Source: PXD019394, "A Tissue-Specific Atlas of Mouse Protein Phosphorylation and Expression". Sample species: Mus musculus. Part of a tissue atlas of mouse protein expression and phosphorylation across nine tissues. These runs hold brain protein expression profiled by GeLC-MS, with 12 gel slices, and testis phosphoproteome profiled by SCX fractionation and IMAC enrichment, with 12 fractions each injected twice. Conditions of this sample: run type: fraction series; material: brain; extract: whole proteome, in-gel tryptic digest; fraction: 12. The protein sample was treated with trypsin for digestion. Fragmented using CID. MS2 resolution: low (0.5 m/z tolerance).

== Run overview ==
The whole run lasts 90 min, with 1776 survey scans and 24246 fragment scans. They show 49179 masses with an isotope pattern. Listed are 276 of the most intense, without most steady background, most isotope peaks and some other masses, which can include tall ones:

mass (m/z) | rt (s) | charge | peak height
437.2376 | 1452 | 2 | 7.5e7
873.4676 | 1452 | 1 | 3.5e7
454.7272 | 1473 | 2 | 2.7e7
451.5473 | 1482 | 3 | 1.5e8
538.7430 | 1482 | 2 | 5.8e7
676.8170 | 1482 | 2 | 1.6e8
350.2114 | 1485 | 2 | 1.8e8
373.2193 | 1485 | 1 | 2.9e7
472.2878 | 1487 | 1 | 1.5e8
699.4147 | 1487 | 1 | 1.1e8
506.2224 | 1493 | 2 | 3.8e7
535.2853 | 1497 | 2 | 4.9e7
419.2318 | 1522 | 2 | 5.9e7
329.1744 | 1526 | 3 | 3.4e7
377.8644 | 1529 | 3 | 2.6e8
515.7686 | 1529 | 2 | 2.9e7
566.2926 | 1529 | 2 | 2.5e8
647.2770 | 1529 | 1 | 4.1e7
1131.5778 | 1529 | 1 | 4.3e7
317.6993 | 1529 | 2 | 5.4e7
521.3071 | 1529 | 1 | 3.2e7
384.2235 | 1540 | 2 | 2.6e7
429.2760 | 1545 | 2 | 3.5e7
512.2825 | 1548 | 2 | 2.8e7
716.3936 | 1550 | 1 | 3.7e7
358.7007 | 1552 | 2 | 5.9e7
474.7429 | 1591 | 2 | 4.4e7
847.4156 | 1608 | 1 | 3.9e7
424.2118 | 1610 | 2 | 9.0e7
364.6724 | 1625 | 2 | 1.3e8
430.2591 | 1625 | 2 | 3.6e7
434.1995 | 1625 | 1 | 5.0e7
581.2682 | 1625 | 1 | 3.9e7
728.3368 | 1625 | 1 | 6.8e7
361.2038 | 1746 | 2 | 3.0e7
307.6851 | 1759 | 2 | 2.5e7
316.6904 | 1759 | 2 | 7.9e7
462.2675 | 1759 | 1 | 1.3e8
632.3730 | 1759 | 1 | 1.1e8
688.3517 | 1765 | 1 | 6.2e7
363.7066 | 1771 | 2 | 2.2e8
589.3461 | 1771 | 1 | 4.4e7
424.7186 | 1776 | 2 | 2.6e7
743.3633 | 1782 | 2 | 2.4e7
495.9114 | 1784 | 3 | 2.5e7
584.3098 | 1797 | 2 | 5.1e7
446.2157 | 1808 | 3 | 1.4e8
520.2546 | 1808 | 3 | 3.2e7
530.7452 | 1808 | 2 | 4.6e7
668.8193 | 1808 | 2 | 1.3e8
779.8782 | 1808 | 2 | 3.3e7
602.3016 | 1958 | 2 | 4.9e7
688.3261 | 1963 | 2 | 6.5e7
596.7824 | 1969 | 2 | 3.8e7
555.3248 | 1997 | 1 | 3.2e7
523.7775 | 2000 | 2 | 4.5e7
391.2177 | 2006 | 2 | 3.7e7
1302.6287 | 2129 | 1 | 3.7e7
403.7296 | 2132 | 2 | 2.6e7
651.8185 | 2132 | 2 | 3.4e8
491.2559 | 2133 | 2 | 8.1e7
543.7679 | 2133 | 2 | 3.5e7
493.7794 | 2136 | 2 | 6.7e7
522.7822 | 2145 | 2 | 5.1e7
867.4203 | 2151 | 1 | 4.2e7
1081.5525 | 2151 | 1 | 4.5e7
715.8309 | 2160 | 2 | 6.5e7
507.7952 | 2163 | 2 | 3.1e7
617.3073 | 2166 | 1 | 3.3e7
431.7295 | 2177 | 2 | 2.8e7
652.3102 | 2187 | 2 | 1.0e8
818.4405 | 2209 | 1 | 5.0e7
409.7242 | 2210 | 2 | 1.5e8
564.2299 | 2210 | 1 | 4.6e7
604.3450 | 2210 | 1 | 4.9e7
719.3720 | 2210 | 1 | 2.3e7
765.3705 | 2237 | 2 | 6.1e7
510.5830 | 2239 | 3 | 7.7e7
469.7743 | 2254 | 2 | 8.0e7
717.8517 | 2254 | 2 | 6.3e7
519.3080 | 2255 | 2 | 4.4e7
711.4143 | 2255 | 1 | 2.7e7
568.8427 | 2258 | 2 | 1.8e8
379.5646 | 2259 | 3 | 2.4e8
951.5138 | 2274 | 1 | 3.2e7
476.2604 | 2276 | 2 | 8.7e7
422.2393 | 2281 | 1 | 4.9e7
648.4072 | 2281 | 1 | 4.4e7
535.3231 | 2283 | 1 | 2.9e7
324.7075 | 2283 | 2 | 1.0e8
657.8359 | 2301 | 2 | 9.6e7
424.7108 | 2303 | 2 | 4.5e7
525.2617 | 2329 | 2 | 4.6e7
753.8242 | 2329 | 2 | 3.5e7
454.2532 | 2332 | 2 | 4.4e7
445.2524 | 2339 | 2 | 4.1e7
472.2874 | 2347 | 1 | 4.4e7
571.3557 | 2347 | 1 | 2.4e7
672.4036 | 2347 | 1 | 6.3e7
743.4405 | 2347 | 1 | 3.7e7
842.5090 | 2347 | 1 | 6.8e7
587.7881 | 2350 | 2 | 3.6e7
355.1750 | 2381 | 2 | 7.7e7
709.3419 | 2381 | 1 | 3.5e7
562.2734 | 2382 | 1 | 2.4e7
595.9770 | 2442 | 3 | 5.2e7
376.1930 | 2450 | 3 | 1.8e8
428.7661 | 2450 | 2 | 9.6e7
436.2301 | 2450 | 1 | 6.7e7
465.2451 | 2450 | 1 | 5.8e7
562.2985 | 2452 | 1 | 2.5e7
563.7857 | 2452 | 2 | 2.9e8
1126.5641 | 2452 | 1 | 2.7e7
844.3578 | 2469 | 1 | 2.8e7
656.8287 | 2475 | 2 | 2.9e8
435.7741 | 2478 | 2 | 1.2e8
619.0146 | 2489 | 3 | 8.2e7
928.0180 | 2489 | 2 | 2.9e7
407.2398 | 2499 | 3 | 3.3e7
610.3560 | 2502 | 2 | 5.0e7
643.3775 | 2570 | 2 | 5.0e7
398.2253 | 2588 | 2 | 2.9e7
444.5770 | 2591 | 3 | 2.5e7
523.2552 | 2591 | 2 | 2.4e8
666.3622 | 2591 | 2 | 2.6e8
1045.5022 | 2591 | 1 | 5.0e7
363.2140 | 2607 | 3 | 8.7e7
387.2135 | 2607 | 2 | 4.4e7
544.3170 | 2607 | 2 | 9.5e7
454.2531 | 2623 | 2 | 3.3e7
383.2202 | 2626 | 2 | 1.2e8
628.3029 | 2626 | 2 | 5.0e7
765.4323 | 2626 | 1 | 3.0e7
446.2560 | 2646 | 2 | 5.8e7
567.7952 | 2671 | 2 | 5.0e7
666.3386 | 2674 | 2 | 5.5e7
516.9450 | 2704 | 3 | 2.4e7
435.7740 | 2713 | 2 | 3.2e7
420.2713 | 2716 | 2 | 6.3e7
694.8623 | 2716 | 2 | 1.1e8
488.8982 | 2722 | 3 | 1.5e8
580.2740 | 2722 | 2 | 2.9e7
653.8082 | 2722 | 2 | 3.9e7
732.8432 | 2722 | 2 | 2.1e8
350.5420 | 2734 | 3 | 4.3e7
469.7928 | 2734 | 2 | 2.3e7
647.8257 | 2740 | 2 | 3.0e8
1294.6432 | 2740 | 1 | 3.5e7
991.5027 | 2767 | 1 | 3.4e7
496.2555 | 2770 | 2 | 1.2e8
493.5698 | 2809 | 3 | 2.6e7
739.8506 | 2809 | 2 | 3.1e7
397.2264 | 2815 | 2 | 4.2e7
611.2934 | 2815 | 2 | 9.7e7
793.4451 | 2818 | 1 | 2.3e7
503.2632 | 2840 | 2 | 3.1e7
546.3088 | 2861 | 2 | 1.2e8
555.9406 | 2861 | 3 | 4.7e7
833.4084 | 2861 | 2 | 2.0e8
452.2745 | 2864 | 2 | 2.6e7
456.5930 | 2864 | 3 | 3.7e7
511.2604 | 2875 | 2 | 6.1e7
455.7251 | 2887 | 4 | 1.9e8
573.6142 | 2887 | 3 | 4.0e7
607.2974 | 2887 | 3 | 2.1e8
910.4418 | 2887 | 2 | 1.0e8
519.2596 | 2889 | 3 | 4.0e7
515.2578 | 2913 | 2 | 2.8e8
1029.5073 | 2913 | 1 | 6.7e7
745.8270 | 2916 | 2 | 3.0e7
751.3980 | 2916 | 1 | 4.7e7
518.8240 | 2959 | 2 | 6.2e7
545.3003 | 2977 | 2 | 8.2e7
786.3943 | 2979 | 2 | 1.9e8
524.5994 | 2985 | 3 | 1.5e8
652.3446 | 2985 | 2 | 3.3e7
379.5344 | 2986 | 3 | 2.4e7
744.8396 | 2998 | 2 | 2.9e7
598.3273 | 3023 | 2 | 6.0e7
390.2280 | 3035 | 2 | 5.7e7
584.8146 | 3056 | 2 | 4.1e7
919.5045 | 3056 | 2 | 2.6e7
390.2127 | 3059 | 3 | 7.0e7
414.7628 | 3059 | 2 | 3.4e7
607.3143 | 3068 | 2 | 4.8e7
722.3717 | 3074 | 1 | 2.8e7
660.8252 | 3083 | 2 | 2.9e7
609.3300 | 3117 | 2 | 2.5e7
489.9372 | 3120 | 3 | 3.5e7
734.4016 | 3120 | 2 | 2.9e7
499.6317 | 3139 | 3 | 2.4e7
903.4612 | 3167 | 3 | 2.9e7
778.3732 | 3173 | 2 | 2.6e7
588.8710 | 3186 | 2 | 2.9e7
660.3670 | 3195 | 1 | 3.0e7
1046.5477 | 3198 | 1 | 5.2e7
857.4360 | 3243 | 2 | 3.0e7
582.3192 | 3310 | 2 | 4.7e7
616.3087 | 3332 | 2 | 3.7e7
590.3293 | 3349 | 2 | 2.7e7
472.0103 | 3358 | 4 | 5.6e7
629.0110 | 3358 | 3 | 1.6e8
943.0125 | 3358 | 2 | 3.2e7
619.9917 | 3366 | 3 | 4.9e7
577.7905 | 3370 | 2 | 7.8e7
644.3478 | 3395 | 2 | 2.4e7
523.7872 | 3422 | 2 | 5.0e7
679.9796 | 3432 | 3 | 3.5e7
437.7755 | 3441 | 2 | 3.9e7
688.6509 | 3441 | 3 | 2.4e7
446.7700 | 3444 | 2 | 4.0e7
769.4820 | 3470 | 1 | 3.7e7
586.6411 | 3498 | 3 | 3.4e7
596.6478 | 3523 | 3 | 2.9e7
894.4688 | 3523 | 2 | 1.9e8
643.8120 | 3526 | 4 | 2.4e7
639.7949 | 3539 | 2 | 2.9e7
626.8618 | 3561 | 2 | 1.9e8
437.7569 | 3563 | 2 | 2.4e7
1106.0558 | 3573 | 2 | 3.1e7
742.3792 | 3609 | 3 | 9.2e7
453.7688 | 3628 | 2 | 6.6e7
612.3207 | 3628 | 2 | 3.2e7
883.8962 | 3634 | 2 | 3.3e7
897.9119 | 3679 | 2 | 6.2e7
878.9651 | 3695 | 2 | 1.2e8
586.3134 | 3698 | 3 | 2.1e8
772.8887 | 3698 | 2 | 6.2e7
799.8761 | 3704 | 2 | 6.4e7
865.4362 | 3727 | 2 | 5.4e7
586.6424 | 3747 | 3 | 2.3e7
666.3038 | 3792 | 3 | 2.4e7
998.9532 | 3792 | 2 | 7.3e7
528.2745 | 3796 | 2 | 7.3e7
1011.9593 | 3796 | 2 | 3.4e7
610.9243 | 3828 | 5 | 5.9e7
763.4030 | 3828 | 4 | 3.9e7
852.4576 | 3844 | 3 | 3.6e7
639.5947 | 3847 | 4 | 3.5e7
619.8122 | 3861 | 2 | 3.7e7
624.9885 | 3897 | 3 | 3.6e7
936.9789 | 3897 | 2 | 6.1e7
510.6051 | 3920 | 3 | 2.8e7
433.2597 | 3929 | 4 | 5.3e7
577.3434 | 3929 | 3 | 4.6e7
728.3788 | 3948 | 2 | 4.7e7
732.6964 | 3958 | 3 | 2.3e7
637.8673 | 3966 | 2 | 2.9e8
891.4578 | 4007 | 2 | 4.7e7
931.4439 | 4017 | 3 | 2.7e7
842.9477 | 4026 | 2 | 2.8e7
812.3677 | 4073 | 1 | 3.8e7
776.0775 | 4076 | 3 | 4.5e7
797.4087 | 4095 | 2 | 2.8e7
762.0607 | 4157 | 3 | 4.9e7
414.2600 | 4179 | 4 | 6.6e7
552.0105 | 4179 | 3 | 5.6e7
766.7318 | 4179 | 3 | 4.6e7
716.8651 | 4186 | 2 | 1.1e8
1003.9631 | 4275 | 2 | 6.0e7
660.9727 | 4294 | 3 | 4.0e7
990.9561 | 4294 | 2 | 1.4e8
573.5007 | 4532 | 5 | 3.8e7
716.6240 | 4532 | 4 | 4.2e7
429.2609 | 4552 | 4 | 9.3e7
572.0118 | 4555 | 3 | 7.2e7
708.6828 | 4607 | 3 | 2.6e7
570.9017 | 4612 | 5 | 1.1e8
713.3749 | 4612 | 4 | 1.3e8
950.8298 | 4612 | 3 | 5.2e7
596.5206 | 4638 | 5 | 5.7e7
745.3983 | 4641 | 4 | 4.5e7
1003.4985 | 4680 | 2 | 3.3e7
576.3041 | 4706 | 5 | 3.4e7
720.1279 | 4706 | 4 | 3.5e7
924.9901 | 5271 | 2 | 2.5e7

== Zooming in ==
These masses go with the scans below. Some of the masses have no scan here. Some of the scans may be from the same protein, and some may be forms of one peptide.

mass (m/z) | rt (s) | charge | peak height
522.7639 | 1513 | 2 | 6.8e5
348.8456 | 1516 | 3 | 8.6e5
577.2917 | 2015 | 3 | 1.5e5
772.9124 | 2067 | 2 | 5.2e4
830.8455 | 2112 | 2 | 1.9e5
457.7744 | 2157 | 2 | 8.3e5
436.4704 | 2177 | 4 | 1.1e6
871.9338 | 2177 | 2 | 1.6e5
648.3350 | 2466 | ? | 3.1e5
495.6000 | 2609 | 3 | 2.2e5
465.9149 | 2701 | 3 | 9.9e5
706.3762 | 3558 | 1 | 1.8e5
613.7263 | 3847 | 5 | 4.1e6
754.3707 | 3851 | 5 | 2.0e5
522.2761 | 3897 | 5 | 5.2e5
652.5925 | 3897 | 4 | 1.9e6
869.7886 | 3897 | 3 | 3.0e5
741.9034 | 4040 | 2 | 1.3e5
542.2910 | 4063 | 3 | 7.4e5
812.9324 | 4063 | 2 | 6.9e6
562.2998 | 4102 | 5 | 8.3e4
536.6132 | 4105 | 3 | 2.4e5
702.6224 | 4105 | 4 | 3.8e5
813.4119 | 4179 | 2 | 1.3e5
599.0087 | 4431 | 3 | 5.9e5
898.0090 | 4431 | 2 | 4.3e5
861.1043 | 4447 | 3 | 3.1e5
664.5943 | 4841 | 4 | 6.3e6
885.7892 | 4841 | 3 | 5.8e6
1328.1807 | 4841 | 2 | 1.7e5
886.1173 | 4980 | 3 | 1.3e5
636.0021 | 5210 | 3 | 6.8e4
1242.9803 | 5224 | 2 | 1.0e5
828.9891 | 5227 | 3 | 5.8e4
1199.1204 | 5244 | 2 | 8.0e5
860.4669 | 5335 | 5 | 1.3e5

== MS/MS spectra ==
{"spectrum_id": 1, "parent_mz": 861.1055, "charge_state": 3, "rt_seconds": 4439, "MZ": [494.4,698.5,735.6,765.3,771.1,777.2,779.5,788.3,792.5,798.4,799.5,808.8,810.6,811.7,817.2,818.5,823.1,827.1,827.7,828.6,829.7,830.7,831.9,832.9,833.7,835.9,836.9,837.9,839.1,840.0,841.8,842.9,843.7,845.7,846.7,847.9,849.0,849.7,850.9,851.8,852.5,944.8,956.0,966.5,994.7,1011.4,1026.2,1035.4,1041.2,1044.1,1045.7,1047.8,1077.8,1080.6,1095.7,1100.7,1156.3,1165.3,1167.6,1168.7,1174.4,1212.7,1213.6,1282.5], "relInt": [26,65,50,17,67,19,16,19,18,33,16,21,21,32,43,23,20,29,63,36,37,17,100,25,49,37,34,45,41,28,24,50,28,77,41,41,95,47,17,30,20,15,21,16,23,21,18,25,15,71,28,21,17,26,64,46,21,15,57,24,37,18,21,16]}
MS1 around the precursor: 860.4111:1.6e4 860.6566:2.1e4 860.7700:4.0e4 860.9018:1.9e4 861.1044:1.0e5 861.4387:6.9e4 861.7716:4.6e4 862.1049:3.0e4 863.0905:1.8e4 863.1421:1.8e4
Ions assigned: y(4) 494.4, y(8) 966.5, y(9) +N 1080.6, y(10) +S 1167.6, y(19)++ 1095.7, b(17)++ 944.8, b(18)++ +V 994.7, b(19)++ +V 1044.1, b(20)++ +I 1100.7, b(21)++ +F 1174.4, b(13)-H2O++ 698.5, b(21)-H2O++ 1165.3, y(10) M+1 1168.7
Possible identities:
  STTTPVNQIQETISNNC[+57.0215]VVIFSK with an M+1 precursor (90%)
Source protein: Glutaredoxin-2, mitochondrial (Glrx2, Q923X4)

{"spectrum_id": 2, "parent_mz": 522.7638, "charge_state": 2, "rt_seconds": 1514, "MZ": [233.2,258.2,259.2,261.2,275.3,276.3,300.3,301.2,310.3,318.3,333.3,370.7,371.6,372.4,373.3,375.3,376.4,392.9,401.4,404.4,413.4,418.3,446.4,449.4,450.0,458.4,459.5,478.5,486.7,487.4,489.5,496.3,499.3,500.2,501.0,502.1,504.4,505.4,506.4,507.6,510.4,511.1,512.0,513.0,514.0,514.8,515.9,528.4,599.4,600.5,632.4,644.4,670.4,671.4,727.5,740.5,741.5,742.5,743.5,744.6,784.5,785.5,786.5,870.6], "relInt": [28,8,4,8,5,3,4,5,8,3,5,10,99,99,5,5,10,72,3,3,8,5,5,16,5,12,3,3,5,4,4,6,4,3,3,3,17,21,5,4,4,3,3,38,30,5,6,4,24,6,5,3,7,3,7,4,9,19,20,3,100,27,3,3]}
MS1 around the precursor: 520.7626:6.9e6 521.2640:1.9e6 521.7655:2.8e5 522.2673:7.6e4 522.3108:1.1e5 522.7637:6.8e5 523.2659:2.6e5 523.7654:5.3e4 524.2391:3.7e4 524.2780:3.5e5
Ions assigned: y(3) +THR 413.4, y(4) +D 528.4, y(5) +A 599.4, y(6) +A 670.4, y(7) +G 727.5, y(8) +G 784.5, y(8)++ 392.9, y(9)++ +I 449.4, b(2) +FI 261.2, b(3) +G 318.3, b(4) +G 375.3, b(5) +A 446.4, b(7) +AD 632.4, b(9) +TH 870.6, y(4)-H2O 510.4, b(6)-H2O 499.3, a(2) 233.2, y(5) M+1 600.5, y(6) M+1 671.4, y(8) M+1 785.5
Possible identities:
  FIGGAADTHR (99%)
Source protein: Glutaredoxin-2, mitochondrial (Glrx2, Q923X4)

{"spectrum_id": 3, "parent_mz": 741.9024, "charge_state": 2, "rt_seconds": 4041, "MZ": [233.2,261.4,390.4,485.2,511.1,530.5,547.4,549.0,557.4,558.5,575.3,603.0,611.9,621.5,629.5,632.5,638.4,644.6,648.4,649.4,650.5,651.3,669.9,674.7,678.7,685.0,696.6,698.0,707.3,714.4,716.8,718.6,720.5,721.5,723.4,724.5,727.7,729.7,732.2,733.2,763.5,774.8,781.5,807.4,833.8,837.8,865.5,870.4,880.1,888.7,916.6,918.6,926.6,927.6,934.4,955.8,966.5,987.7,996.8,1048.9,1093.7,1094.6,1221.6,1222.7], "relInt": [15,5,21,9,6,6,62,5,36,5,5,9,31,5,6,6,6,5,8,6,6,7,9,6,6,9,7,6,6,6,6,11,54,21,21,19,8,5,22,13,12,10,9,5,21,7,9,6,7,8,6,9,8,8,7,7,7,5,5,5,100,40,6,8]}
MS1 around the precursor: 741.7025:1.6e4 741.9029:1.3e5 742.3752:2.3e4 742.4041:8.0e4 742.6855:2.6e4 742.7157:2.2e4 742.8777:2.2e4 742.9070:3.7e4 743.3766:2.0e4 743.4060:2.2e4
Ions assigned: y(5) 557.4, y(6) +Y 720.5, y(9) +PYI 1093.7, y(9)++ 547.4, y(10) +E 1222.7, y(10)++ 611.9, b(2) +FL 261.4, b(3) +E 390.4, b(6) +PYI 763.5, b(7) +Y 926.6, b(10) +PVV 1221.6, y(10)-H2O++ 603.0, b(5)-H2O 632.5, a(2) 233.2, y(5) M+1 558.5, y(6) M+1 721.5, y(9) M+1 1094.6
Possible identities:
  FLEPYIYPVVSR (99%)
Source protein: UPF0729 protein C18orf32 homolog (Q91WE4)

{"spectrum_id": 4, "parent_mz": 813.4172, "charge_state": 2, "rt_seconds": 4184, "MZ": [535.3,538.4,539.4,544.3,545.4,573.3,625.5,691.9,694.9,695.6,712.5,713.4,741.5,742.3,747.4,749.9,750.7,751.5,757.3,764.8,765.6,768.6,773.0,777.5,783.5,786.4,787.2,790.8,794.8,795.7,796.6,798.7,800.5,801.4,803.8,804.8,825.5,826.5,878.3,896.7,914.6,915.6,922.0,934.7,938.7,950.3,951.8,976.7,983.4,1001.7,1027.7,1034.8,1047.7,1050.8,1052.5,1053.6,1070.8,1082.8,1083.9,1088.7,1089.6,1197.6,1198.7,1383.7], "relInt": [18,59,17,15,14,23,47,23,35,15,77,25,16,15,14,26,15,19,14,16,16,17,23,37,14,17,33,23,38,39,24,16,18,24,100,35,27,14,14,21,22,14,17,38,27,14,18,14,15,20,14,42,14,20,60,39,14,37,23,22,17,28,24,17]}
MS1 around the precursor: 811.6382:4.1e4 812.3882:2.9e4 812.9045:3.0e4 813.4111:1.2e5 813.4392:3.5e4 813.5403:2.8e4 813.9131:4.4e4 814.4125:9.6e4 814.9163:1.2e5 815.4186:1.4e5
Ions assigned: y(4) 538.4, y(5) +S 625.5, y(6) +S 712.5, y(7) +L 825.5, y(8) +L 938.7, y(10) +GS 1082.8, y(11) +D 1197.6, y(13)++ +GQ 691.9, y(14)++ +V 741.5, b(6) 544.3, b(9) +GSL 801.4, b(10) +L 914.6, b(11) +S 1001.7, b(12) +S 1088.7, b(9)-H2O 783.5, a(7) 573.3, y(4) M+1 539.4, y(6) M+1 713.4, y(7) M+1 826.5, b(10) M+1 915.6, y(10) M+1 1083.9, b(12) M+1 1089.6, y(11) M+1 1198.7
Possible identities:
  SGVGQDGSLLSSPFFK (99%)
Source protein: Predicted gene, 58354 (Gm58354, A0AAQ4VMW9)

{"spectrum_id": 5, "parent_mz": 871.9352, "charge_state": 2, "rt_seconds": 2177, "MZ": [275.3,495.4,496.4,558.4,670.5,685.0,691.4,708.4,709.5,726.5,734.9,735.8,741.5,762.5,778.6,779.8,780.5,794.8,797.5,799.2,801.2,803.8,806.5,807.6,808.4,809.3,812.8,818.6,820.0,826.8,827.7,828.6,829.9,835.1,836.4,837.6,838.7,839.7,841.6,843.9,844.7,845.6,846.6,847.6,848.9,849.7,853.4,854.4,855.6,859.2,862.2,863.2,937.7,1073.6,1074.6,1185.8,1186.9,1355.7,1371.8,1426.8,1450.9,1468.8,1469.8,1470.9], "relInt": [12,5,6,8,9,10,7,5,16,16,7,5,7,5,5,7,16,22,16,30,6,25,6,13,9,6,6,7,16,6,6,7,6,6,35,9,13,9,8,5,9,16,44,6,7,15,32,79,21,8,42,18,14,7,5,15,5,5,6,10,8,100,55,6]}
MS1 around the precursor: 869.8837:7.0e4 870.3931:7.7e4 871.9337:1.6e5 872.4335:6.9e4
Ions assigned: y(6) 670.5, y(9) +PAV 937.7, y(11) +FT 1185.8, y(13) +AD 1371.8, y(14) +P 1468.8, y(14)++ 734.9, y(15)++ +H 803.8, b(2) +HH 275.3, b(5) +PAD 558.4, b(7) +FT 806.5, b(10) +PAV 1073.6, b(13)++ +HAS 685.0, b(15)++ +LD 799.2, y(14)-H2O 1450.9, y(15)-H2O++ 794.8, a(7) 778.6, b(10) M+1 1074.6, y(11) M+1 1186.9, y(14) M+1 1469.8
Possible identities:
  HHPADFTPAVHASLDK (99%)
Source protein: Hemoglobin subunit alpha (Hba, P01942) (or a close relative)

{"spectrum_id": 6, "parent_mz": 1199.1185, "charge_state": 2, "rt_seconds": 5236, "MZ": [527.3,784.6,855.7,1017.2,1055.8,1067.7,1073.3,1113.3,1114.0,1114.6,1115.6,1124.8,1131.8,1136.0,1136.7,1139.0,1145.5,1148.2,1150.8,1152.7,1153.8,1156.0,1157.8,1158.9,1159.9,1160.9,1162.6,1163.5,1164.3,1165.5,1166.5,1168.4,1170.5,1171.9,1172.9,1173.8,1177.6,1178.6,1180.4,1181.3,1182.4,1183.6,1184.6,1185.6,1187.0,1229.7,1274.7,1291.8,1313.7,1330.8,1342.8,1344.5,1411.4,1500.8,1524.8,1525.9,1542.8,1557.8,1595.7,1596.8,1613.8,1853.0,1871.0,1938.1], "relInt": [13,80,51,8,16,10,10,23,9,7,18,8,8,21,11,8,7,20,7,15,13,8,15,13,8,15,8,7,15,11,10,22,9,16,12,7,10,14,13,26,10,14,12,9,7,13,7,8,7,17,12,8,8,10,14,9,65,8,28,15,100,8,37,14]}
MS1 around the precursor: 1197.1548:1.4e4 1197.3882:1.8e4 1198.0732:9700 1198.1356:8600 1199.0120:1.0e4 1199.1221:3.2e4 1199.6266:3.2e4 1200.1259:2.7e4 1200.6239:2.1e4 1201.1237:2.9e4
Ions assigned: y(7) 784.6, y(8) +A 855.7, y(10) +SL 1055.8, y(11) +C[+71.0371] 1229.7, y(12) +T 1330.8, y(14) +GL 1500.8, y(18) 1871.0, b(5) 527.3, b(11) 1067.7, b(13) +TC[+71.0371] 1342.8, b(15) +SL 1542.8, b(16) +A 1613.8, b(19) +PNI 1938.1, y(12)-NH3 1313.7, y(18)-H2O 1853.0, b(12)-H2O 1150.8, b(15)-H2O 1524.8, b(16)-H2O 1595.7, b(15)-H2O M+1 1525.9, b(16)-H2O M+1 1596.8
Possible identities:
  ALNVEPDGTGLTC[+71.0371]SLAPNILSQL (40%)
Source protein: Peroxiredoxin-5, mitochondrial (Prdx5, P99029), if the peptide is right

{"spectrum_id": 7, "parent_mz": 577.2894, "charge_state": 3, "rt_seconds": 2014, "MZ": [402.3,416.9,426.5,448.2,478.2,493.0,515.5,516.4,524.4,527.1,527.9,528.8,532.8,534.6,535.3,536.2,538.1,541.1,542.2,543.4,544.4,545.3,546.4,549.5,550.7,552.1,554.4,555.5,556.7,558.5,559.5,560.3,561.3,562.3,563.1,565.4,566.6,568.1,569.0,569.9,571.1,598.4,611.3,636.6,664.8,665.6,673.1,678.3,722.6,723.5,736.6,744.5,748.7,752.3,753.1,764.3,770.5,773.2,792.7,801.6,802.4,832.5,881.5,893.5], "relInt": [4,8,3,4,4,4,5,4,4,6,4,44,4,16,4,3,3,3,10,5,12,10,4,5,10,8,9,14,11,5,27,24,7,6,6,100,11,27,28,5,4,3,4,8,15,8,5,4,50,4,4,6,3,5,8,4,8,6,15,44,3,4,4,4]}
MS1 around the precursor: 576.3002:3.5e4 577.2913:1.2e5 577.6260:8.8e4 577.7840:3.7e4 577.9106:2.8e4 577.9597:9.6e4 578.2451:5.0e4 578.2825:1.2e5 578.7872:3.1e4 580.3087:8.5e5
Ions assigned: y(4) 448.2, y(6) +TE 678.3, y(8) +GP 832.5, y(13)++ 664.8, y(14)++ +N[+0.9840] 722.6, y(16)++ +GT 801.6, b(5) 402.3, b(9) 770.5, b(17)++ or y(16)-H2O++ 792.7
Possible identities:
  GAGTN[+0.9840]GLPTKGPTEVSDK (98%)
Source protein: UPF0729 protein C18orf32 homolog (Q91WE4)

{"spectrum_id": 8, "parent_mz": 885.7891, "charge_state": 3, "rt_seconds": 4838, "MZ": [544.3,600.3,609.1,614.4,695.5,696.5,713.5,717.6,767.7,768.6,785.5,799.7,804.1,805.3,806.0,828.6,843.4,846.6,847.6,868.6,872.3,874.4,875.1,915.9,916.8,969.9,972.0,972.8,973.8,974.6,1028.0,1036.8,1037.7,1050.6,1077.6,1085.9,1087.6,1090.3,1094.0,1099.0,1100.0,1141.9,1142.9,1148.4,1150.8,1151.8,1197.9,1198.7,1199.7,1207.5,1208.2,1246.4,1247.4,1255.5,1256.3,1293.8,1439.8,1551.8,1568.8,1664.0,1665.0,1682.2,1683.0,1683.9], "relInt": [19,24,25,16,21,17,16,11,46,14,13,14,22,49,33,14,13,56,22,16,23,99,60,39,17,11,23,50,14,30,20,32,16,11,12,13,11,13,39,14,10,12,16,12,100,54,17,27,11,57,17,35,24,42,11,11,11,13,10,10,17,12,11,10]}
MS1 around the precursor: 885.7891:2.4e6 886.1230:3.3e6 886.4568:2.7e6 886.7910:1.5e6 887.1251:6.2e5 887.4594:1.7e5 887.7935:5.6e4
Ions assigned: y(7) 846.6, y(8) +K 974.6, y(9) +I 1087.6, y(9)++ 544.3, y(14)++ 872.3, y(15)++ +S 915.9, y(16)++ +L 972.0, y(17)++ +E 1036.8, y(18)++ +N 1094.0, y(19)++ +N 1150.8, y(19)+++ 767.7, y(20)++ +I 1207.5, y(20)+++ 805.3, b(6) 713.5, b(9) +LSH 1050.6, b(12) +FLE 1439.8, b(13) +E 1568.8, b(16)++ +IKE 969.9, b(18)++ +QE 1099.0, b(19)++ +V 1148.4, b(20)++ +V 1197.9, b(21)++ +D 1255.5, y(7) M+1 847.6
Possible identities:
  ELINNELSHFLEEIKEQEVVDK (99%)
Source protein: Protein S100-B (S100b, P50114)

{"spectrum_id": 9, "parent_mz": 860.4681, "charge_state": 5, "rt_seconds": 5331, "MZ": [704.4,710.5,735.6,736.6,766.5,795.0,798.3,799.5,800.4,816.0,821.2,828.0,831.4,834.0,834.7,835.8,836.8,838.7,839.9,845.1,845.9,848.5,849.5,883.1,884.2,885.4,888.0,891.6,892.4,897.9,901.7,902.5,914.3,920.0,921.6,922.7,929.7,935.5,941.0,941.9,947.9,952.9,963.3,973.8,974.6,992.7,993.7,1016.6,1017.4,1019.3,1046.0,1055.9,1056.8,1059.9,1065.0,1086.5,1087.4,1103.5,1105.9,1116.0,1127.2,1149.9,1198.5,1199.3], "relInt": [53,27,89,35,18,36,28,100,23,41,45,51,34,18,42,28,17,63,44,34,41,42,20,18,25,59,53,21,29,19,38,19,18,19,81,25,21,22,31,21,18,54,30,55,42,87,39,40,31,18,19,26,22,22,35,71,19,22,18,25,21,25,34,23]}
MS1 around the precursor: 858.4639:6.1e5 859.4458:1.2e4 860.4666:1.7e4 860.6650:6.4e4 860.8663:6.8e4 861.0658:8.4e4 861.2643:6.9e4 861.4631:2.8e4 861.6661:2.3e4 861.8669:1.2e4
Ions assigned: y(7) 735.6, y(8) +V 834.7, y(9) +S 921.6, y(10) +A 992.7, y(11) +L 1105.9, y(17)++ 884.2, y(21)++ 1086.5, y(24)+++ +DFT 845.9, b(16)++ 883.1, b(22)++ 1198.5, y(7) M+1 736.6, y(8) M+1 835.8, y(9) M+1 922.7, y(10) M+1 993.7
Possible identities:
  LLSHC[+71.0371]LLVTLASHHPADFTPAVHASLDKFLASVSTVLTSK (15%)
  LLSHC[+71.0371]LLVTLASHHPADFTPAVHASLDKFIASVSTVLTSK (15%)
Mass alone cannot separate the I and L versions.
Source protein: Hemoglobin subunit alpha (Hba, P01942) (or a close relative), if the peptide is right

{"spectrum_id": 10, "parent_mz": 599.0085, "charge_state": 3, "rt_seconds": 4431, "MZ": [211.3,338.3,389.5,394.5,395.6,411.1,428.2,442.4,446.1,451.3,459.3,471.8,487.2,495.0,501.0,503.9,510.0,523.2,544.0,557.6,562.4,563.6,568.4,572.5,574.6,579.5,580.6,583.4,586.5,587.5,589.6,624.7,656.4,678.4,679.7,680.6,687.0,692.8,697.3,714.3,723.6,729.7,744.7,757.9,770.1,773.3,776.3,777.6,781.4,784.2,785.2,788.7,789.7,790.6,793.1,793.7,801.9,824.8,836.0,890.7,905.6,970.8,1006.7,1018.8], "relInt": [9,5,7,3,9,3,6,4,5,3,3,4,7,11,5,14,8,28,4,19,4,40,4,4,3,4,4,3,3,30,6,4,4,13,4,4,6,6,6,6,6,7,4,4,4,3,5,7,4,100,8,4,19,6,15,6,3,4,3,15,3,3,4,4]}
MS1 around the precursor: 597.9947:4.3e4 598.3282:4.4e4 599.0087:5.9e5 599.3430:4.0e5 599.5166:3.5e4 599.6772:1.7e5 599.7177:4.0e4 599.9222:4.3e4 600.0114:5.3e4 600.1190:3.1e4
Ions assigned: y(2) +YR 338.3, y(3) +L 451.3, y(4) +Q 579.5, y(6) +PL 789.7, y(6)++ 395.6, y(7) +T 890.7, y(8) +Q 1018.8, y(8)++ 510.0, y(11)++ +ELV 680.6, y(13)++ +GA 744.7, y(14)++ +P 793.1, b(2) +PL 211.3, b(7) 678.4, b(8) +V 777.6, b(9) +Q 905.6, b(10) +T 1006.7, b(10)++ 503.9, y(14)-H2O++ 784.2, b(10)-H2O++ 495.0, y(6) M+1 790.6
Possible identities:
  PLPGAELVQTPLQLYR (99%)
Source protein: LYR motif-containing protein 9 (Lyrm9, Q3UN90)

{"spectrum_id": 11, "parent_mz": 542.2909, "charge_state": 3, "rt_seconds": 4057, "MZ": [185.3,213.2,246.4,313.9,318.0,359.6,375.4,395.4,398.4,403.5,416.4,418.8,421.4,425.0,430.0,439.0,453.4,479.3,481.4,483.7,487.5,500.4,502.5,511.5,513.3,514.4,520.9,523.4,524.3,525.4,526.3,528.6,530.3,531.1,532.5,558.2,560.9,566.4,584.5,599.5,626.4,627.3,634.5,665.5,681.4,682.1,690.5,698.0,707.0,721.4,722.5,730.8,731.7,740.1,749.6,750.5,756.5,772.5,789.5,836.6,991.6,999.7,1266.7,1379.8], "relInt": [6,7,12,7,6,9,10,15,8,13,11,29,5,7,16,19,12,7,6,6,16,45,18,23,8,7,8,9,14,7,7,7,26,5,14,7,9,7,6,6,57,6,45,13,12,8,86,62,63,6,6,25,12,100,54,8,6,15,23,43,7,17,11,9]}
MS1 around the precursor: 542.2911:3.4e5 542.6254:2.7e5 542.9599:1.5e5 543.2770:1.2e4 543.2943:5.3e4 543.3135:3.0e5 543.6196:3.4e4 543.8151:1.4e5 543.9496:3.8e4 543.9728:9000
Ions assigned: y(2) +VK 246.4, y(3) +I 359.6, y(5) +FQ 634.5, y(5)++ 318.0, y(6) +D 749.6, y(6)++ 375.4, y(7) +S 836.6, y(7)++ 418.8, y(8) +Y 999.7, y(8)++ 500.4, y(9)++ +D 558.2, y(12)++ +ANL 707.0, b(2) +VI 213.2, b(4) +AN 398.4, b(5) +L 511.5, b(6) +D 626.4, b(7) +Y 789.5, b(7)++ 395.4, b(8)++ +S 439.0, b(9) +D 991.6, b(11) +FQ 1266.7, b(12) +I 1379.8, b(12)++ 690.5, b(13)++ +V 740.1, y(12)-H2O++ 698.0, b(8)-H2O++ 430.0, b(10)-H2O++ 560.9, b(12)-H2O++ 681.4, a(2) 185.3, y(4) or b(9)-H2O++ 487.5, b(6) M+1 627.3, y(6) M+1 750.5
Possible identities:
  VIANLDYSDFQIVK (99%)
Source protein: Acylphosphatase-1 (Acyp1, P56376)

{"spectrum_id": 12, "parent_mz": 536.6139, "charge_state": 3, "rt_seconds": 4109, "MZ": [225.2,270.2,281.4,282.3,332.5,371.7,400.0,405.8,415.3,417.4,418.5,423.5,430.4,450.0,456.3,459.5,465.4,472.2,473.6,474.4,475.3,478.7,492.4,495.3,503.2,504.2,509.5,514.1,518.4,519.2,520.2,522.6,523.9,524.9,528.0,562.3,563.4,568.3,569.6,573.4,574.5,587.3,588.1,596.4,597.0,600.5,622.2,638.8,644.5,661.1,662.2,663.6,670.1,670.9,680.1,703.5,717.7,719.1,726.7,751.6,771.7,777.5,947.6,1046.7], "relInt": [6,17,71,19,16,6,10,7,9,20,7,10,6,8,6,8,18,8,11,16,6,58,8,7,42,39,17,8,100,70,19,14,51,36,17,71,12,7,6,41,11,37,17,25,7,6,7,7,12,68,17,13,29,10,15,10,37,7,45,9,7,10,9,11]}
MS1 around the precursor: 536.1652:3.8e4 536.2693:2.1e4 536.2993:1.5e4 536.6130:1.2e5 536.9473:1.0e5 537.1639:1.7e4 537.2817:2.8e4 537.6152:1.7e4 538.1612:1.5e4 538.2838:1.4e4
Ions assigned: y(4) 465.4, y(5) +P 562.3, y(6)++ +T 332.5, y(7)++ +F 405.8, y(10)++ +PGA 518.4, y(12)++ +GV 596.4, y(13)++ +F 670.1, y(14)++ +L 726.7, b(3) +GVL 270.2, b(4) +F 417.4, b(5) +G 474.4, b(6) +V 573.4, b(9)++ +PGA 400.0, b(10)++ +F 473.6, b(11) +T 1046.7, b(11)++ 523.9, y(10)-H2O++ 509.5, b(5)-H2O 456.3, b(4) M+1 418.5, b(5) M+1 475.3, y(5) M+1 563.4, b(6) M+1 574.5
Possible identities:
  GVLFGVPGAFTPGC[+71.0371]SK (70%)
Source protein: Peroxiredoxin-5, mitochondrial (Prdx5, P99029), if the peptide is right

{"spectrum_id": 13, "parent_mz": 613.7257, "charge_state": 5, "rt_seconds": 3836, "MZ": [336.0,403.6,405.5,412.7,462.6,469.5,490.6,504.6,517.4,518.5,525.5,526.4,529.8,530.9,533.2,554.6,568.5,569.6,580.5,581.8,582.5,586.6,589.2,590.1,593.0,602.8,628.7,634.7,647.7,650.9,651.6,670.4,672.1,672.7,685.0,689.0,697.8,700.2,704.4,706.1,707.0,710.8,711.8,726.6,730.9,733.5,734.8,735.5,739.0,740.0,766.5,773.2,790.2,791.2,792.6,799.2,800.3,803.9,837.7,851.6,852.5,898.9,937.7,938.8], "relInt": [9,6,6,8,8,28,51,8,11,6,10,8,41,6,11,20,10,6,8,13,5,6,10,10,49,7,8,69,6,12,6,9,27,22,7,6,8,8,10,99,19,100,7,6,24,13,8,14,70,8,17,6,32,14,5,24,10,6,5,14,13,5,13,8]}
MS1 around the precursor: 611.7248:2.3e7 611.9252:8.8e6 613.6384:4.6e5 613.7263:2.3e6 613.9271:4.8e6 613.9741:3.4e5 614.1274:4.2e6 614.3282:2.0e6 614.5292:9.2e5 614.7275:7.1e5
Ions assigned: no assignments
Possible identities: unassigned

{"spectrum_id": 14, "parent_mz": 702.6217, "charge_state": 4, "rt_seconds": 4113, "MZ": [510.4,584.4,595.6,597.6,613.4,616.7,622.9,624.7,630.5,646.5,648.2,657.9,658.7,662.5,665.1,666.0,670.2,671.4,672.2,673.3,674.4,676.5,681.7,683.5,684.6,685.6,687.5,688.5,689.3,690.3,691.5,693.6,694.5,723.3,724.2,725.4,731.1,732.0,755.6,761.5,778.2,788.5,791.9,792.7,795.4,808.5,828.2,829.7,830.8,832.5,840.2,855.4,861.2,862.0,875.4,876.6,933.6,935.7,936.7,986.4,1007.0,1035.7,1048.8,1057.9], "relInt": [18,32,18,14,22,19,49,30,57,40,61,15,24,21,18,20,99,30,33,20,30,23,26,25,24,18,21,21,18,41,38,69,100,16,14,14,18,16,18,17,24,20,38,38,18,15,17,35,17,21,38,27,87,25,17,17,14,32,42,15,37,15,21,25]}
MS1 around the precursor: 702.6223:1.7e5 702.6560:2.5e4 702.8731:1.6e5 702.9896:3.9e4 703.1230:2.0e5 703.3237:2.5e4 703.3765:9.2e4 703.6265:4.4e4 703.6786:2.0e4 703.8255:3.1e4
Ions assigned: y(7) 694.5, y(8) +T 795.4, y(16)++ 829.7, y(24)+++ 861.2, b(14)++ 791.9, b(16)+++ +PA 584.4, b(17)++ +D 933.6, b(17)+++ 622.9, b(18)++ +F 1007.0, y(18)++ or b(8) 936.7
Possible identities:
  LLSHC[+57.0215]LLVTLASHHPADFTPAVHASL (99%)
Source protein: Hemoglobin subunit alpha (Hba, P01942) (or a close relative)

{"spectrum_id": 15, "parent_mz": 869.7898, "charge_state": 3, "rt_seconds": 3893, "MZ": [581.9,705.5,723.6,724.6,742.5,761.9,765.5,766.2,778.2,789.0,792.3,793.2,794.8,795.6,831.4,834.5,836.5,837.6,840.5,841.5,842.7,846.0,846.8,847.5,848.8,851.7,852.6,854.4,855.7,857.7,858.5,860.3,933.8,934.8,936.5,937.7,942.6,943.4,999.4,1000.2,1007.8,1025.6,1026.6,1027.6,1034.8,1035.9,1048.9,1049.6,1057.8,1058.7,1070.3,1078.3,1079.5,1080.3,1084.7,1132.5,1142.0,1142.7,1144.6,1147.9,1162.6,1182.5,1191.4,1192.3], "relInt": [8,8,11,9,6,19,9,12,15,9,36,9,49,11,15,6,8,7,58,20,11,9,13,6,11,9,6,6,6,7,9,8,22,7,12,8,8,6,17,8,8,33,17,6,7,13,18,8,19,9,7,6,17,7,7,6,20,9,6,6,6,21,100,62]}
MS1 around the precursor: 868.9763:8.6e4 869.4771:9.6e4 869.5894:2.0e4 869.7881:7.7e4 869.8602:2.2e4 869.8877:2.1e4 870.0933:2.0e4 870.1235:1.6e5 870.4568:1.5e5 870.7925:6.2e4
Ions assigned: y(7) 742.5, y(10) +PAD 1025.6, y(11) +H 1162.6, y(11)++ 581.9, y(16)++ 836.5, y(18)++ +LV 942.6, y(19)++ +L 999.4, y(20)++ +C[+57.0215] 1079.5, y(21)++ +H 1147.9, b(8) 936.5, b(13)++ 723.6, b(14)++ +H 792.3, b(15)++ +P 840.5, b(19)++ 1057.8, b(21)++ +PA 1142.0, y(11)-H2O 1144.6, y(22)+++ or b(22)+++ 794.8, b(17)++ or y(18)-H2O++ 933.8, y(22)++ or b(22)++ 1191.4, y(10) M+1 1026.6
Possible identities:
  LLSHC[+57.0215]LLVTLASHHPADFTPAVHA (99%)
Source protein: Hemoglobin subunit alpha (Hba, P01942) (or a close relative)

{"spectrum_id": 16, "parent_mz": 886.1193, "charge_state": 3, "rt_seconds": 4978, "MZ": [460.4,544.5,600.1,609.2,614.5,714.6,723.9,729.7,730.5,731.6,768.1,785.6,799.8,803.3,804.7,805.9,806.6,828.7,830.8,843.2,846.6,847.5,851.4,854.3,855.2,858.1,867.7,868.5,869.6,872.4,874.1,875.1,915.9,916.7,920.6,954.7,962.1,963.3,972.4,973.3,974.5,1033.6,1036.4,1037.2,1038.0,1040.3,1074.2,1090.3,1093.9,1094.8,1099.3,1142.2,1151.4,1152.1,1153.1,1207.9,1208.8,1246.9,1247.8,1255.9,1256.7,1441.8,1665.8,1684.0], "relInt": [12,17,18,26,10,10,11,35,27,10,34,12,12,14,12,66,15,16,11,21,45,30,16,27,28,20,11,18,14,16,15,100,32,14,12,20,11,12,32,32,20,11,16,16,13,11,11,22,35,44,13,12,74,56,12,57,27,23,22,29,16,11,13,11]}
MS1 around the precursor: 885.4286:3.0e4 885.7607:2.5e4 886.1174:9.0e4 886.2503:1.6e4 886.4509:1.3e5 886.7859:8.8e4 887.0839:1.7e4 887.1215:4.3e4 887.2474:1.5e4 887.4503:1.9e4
Relative to scan 8, the neutral mass is about 0.99 Da heavier. Shared peaks include scan 8's y(9)++, y(14)++, y(15)++, y(16)++, y(17)++, y(18)++, y(19)+++ and y(20)++.
Ions assigned: y(4) 460.4, y(7) +EQE 846.6, y(9)++ +IK 544.5, y(13)++ 803.3, y(14)++ +H 872.4, y(15)++ +S 915.9, y(16)++ +L 972.4, y(17)++ +E 1036.4, y(18)++ +N[+0.9840] 1093.9, y(19)++ +N 1151.4, y(19)+++ 768.1, y(20)++ +I 1207.9, y(20)+++ 805.9, y(21)+++ +L 843.2, b(13)++ 785.6, b(18)++ 1099.3, y(19)-H2O++ 1142.2, y(12)++ or y(18)+++ 729.7, b(21)++ or y(21)-NH3++ 1255.9, y(7) M+1 847.5
Possible identities:
  ELINN[+0.9840]ELSHFLEEIKEQEVVDK (50%)
  ELIN[+0.9840]NELSHFLEEIKEQEVVDK (30%)
These differ only in where the modification sits.
Source protein: Protein S100-B (S100b, P50114)

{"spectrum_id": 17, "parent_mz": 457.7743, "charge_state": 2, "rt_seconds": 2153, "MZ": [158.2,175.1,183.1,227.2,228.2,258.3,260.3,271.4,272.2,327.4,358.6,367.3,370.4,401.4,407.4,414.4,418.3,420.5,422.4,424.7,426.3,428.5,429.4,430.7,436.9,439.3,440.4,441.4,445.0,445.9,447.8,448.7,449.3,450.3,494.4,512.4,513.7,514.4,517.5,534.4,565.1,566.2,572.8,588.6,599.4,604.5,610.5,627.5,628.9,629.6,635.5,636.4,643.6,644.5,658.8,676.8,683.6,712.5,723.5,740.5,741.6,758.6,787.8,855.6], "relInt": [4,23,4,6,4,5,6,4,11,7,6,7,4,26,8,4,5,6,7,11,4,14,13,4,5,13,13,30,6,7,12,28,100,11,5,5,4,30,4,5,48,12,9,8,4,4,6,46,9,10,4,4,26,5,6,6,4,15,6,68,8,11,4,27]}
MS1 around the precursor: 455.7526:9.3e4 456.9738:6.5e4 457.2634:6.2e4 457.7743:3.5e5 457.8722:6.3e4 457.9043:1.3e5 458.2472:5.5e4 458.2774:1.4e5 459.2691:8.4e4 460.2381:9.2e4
Ions assigned: y(1) +R 175.1, y(3) +II 401.4, y(5) +LE 643.6, y(6) +D 758.6, b(2) +RD 272.2, b(4) +LE 514.4, b(5) +I 627.5, b(6) +I 740.5, y(1)-NH3 158.2, y(4)-H2O 512.4, b(3)-H2O 367.3, b(5)-NH3 610.5, b(6)-NH3 723.5, a(5) 599.4, a(6) 712.5, precursor-H2O++ 448.7, y(5) M+1 644.5
Possible identities:
  RDLEIIR (90%)
Source protein: LYR motif-containing protein 4 (Lyrm4, Q8K215) (or a close relative)

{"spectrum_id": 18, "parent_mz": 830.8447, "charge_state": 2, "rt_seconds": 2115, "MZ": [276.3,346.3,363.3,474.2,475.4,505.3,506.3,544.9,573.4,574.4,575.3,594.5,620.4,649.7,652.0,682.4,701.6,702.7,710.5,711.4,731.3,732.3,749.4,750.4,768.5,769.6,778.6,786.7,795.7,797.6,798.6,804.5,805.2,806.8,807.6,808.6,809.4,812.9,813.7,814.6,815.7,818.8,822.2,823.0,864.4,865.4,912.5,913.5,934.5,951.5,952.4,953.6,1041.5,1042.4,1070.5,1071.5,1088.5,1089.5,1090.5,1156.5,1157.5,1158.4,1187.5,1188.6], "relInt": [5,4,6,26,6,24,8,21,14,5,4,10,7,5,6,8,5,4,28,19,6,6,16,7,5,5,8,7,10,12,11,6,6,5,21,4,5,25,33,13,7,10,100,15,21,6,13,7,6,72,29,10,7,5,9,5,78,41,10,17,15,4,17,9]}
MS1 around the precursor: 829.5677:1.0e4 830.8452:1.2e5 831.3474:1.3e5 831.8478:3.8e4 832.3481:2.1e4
Ions assigned: y(4) 505.3, y(5) +D 620.4, y(6) +E 749.4, y(7) +D 864.4, y(8) +S 951.5, y(9) +H 1088.5, y(9)++ 544.9, y(10) +V 1187.5, y(10)++ 594.5, b(3) +[-17.0265]-QSF 346.3, b(4) +Q 474.2, b(5) +V 573.4, b(6) +H 710.5, b(8) +SD 912.5, b(9) +E 1041.5, b(10) +D 1156.5, y(8)-NH3 934.5, y(9)-H2O 1070.5, a(6) 682.4, precursor-H2O++ 822.2, b(4) M+1 475.4, y(4) M+1 506.3, b(5) M+1 574.4, y(6) M+1 750.4, y(7) M+1 865.4, b(8) M+1 913.5, y(8) M+1 952.4, b(9) M+1 1042.4, y(9) M+1 1089.5, b(10) M+1 1157.5, y(10) M+1 1188.6
Possible identities:
  [-17.0265]-QSFQVHSDEDNSER (99%)
Source protein: LYR motif-containing protein 9 (Lyrm9, Q3UN90)

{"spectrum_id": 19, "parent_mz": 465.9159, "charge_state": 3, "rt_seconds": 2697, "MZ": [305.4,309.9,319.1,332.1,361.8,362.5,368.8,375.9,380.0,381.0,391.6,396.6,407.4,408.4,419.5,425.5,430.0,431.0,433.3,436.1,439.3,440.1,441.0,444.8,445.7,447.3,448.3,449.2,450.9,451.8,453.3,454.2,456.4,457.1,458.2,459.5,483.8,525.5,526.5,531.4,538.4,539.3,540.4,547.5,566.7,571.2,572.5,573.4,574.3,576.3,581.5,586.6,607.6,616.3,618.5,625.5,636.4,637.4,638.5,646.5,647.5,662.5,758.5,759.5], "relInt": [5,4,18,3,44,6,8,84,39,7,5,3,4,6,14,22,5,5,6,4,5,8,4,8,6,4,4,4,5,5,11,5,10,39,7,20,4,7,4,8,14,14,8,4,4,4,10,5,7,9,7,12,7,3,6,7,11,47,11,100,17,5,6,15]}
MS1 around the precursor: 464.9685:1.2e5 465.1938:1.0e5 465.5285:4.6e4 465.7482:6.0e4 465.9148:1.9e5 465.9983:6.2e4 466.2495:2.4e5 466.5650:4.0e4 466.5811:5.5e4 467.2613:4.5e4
Ions assigned: y(5) 531.4, y(6) +D 646.5, y(7) +I 759.5, b(4) 538.4, b(5) +V 637.4, b(6)++ +I 375.9, b(5) M+1 638.5, y(6) M+1 647.5
Possible identities:
  RFSM[+15.9949]VIDN[+0.9840]GIVK (80%)
Source protein: Peroxiredoxin-5, mitochondrial (Prdx5, P99029), if the peptide is right

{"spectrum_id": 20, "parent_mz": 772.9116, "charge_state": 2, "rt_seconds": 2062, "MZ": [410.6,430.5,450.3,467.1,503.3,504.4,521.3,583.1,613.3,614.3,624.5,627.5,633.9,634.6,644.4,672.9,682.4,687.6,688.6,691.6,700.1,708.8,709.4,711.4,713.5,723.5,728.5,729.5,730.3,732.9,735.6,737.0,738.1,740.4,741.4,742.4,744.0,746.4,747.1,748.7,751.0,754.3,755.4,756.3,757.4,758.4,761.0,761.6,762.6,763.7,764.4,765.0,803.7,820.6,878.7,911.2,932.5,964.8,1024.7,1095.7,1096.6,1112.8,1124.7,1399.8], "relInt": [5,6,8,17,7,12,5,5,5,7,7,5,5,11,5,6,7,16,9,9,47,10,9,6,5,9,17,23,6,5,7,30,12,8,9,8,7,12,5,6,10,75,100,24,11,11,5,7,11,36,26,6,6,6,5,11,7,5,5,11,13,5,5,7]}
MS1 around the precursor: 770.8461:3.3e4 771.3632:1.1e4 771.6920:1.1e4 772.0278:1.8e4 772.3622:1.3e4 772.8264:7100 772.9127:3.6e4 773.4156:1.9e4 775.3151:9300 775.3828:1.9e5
Ions assigned: y(4) 450.3, y(5) +Y 613.3, y(9) 1024.7, b(4) 521.3, b(5) +I 634.6, b(6) +G 691.6, b(8) +QL 932.5, b(8)++ 467.1, b(9) +Y 1095.7, b(12)++ +STD 700.1, y(6)-NH3 709.4, b(4)-H2O 503.3, b(4)-NH3 504.4, precursor-H2O++ 763.7
Possible identities:
  RQVHIGQLYSTDK (99%)
Source protein: LYR motif-containing protein 4 (Lyrm4, Q8K215)

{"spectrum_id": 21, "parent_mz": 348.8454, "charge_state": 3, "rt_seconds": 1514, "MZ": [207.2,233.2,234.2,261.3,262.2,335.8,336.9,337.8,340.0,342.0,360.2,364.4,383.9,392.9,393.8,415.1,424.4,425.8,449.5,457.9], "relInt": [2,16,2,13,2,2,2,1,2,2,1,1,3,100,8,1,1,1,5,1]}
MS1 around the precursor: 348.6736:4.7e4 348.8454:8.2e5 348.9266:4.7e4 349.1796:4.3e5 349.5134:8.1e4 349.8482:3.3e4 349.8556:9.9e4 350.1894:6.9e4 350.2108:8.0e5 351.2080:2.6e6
The same neutral mass as scan 2, at another charge and at about the same time. Shared peaks include that scan's b(2), y(8)++ and y(9)++.
Ions assigned: y(3)++ +THR 207.2, y(8)++ 392.9, y(9)++ +I 449.5, b(2) +FI 261.3, a(2) 233.2
Possible identities:
  FIGGAADTHR (99%)
Source protein: Glutaredoxin-2, mitochondrial (Glrx2, Q923X4)

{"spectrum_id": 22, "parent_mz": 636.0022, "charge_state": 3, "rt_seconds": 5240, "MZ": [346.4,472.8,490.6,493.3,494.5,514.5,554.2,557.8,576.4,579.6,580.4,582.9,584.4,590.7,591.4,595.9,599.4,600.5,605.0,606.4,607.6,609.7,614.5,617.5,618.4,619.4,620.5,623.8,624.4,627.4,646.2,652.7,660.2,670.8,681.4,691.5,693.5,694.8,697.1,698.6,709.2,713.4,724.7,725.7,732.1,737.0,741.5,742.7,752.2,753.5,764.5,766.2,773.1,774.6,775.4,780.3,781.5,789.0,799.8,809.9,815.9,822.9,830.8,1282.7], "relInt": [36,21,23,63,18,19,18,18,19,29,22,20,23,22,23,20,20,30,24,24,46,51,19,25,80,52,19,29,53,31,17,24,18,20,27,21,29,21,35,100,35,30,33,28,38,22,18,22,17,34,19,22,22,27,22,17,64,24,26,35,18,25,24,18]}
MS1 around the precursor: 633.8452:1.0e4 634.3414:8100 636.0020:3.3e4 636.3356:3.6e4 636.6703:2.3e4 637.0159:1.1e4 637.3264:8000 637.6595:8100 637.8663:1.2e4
Ions assigned: y(3) +GNR 346.4, y(4) +F 493.3, y(5) +L 606.4, y(6) +S 693.5, y(10)++ 582.9, y(12)++ +LD 697.1, y(13)++ +L 753.5, b(5) 514.5, b(6) +L 627.4, b(10)++ 557.8, b(11)++ +V 607.6, y(7)-H2O 774.6, b(13)-H2O++ 698.6, b(15)++ or y(14)++ 809.9, y(4) M+1 494.5
Possible identities:
  ATDLLLDD[+57.0215]SLVSLFGNR (35%)
  ATDLLLD[+57.0215]DSLVSLFGNR (35%)
These differ only in where the modification sits.
Source protein: Peroxiredoxin-5, mitochondrial (Prdx5, P99029), if the peptide is right

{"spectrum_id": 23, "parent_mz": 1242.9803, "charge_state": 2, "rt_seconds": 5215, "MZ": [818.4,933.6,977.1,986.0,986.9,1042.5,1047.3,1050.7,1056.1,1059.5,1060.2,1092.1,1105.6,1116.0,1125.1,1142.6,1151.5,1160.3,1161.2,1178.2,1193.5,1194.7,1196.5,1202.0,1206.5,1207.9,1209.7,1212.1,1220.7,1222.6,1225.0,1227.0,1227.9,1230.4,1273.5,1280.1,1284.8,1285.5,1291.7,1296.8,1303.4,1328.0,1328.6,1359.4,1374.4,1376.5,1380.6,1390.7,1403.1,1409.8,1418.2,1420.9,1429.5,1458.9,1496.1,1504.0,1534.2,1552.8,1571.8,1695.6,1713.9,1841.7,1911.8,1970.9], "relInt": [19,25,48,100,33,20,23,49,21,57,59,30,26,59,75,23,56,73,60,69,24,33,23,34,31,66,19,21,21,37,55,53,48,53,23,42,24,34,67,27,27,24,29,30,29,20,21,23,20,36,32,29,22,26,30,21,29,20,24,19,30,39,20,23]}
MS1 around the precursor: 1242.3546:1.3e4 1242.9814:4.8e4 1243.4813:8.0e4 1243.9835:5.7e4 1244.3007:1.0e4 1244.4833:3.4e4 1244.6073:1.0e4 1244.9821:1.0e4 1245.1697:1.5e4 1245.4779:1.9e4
Ions assigned: y(9) 1194.7, y(11) +GE 1380.6, y(13) +GD 1552.8, y(16) +DED 1911.8, b(7) 818.4, b(8) +D 933.6, b(10) +GD 1105.6, b(12) +GE 1291.7, b(15) +C[+57.0215]DF 1713.9, b(16) +Q 1841.7, b(17) +E 1970.9, b(12)-H2O 1273.5, b(15)-H2O 1695.6
Possible identities:
  VMETLDEDGDGEC[+57.0215]DFQEFMAF (90%)
Source protein: Protein S100-B (S100b, P50114)

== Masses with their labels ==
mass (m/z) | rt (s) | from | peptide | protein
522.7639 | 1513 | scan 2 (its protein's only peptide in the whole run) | FIGGAADTHR | Glrx2 (rests on one peptide)
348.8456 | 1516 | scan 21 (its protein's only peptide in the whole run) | FIGGAADTHR | Glrx2 (rests on one peptide)
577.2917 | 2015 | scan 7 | GAGTN[+0.9840]GLPTKGPTEVSDK | UPF0729 protein C18orf32 homolog (Q91WE4)
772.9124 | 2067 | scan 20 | RQVHIGQLYSTDK | Lyrm4
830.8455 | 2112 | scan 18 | [-17.0265]-QSFQVHSDEDNSER | Lyrm9
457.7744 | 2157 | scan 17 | RDLEIIR | Lyrm4 (or a close relative)
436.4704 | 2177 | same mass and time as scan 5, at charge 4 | HHPADFTPAVHASLDK | Hba (or a close relative)
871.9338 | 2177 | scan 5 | HHPADFTPAVHASLDK | Hba (or a close relative)
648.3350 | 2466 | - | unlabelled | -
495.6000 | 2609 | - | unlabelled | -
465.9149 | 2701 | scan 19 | RFSM[+15.9949]VIDN[+0.9840]GIVK (uncertain) | Prdx5, if the peptide is right
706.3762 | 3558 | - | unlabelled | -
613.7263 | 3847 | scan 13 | unlabelled | -
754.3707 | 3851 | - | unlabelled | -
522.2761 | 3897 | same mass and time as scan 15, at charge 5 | LLSHC[+57.0215]LLVTLASHHPADFTPAVHA | Hba (or a close relative)
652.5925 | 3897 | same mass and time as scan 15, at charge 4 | LLSHC[+57.0215]LLVTLASHHPADFTPAVHA | Hba (or a close relative)
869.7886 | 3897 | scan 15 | LLSHC[+57.0215]LLVTLASHHPADFTPAVHA | Hba (or a close relative)
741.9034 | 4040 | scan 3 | FLEPYIYPVVSR | UPF0729 protein C18orf32 homolog (Q91WE4)
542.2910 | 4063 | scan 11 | VIANLDYSDFQIVK | Acyp1
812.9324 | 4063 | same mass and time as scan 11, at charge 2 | VIANLDYSDFQIVK | Acyp1
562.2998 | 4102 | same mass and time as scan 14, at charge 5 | LLSHC[+57.0215]LLVTLASHHPADFTPAVHASL | Hba (or a close relative)
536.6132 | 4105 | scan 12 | GVLFGVPGAFTPGC[+71.0371]SK (uncertain) | Prdx5, if the peptide is right
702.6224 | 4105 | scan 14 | LLSHC[+57.0215]LLVTLASHHPADFTPAVHASL | Hba (or a close relative)
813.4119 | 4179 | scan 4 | SGVGQDGSLLSSPFFK | Predicted gene, 58354 (A0AAQ4VMW9)
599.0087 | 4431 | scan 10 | PLPGAELVQTPLQLYR | Lyrm9
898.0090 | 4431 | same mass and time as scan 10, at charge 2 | PLPGAELVQTPLQLYR | Lyrm9
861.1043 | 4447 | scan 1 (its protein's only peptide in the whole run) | STTTPVNQIQETISNNC[+57.0215]VVIFSK with an M+1 precursor | Glrx2 (rests on one peptide)
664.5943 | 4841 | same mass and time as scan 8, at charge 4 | ELINNELSHFLEEIKEQEVVDK | S100b
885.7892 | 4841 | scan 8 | ELINNELSHFLEEIKEQEVVDK | S100b
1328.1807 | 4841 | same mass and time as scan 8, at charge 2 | ELINNELSHFLEEIKEQEVVDK | S100b
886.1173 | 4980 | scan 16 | ELINN[+0.9840]ELSHFLEEIKEQEVVDK (site uncertain) | S100b
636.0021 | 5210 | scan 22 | ATDLLLDD[+57.0215]SLVSLFGNR (only a guess) | Prdx5, if the peptide is right
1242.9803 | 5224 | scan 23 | VMETLDEDGDGEC[+57.0215]DFQEFMAF | S100b
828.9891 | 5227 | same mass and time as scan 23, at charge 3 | VMETLDEDGDGEC[+57.0215]DFQEFMAF | S100b
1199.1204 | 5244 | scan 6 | ALNVEPDGTGLTC[+71.0371]SLAPNILSQL (only a guess) | Prdx5, if the peptide is right
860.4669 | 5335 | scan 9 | LLSHC[+71.0371]LLVTLASHHPADFTPAVHASLDKFLASVSTVLTSK (only a guess) | Hba (or a close relative), if the peptide is right

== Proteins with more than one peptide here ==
- Scans 1, 2 and 21: 2 peptides of Glutaredoxin-2, mitochondrial (Glrx2, Q923X4). These scans cover residues 45-67 and 123-132 of its 156 residues.
- Scans 3 and 7: 2 peptides of UPF0729 protein C18orf32 homolog (Q91WE4). These scans cover residues 19-30 and 52-69 of its 72 residues.
- Scans 5, 14 and 15: 3 peptides of Hemoglobin subunit alpha (Hba, P01942). These scans cover residues 101-128 of its 142 residues. Scan 9 may belong here too.
- Scans 8, 16 and 23: 2 peptides of Protein S100-B (S100b, P50114). These scans cover residues 35-77 of its 92 residues.
- Scans 10 and 18: 2 peptides of LYR motif-containing protein 9 (Lyrm9, Q3UN90). These scans cover residues 3-18 and 42-55 of its 78 residues.
- Scans 17 and 20: 2 peptides of LYR motif-containing protein 4 (Lyrm4, Q8K215). These scans cover residues 61-80 of its 91 residues. 1 of the peptides could also come from a close relative.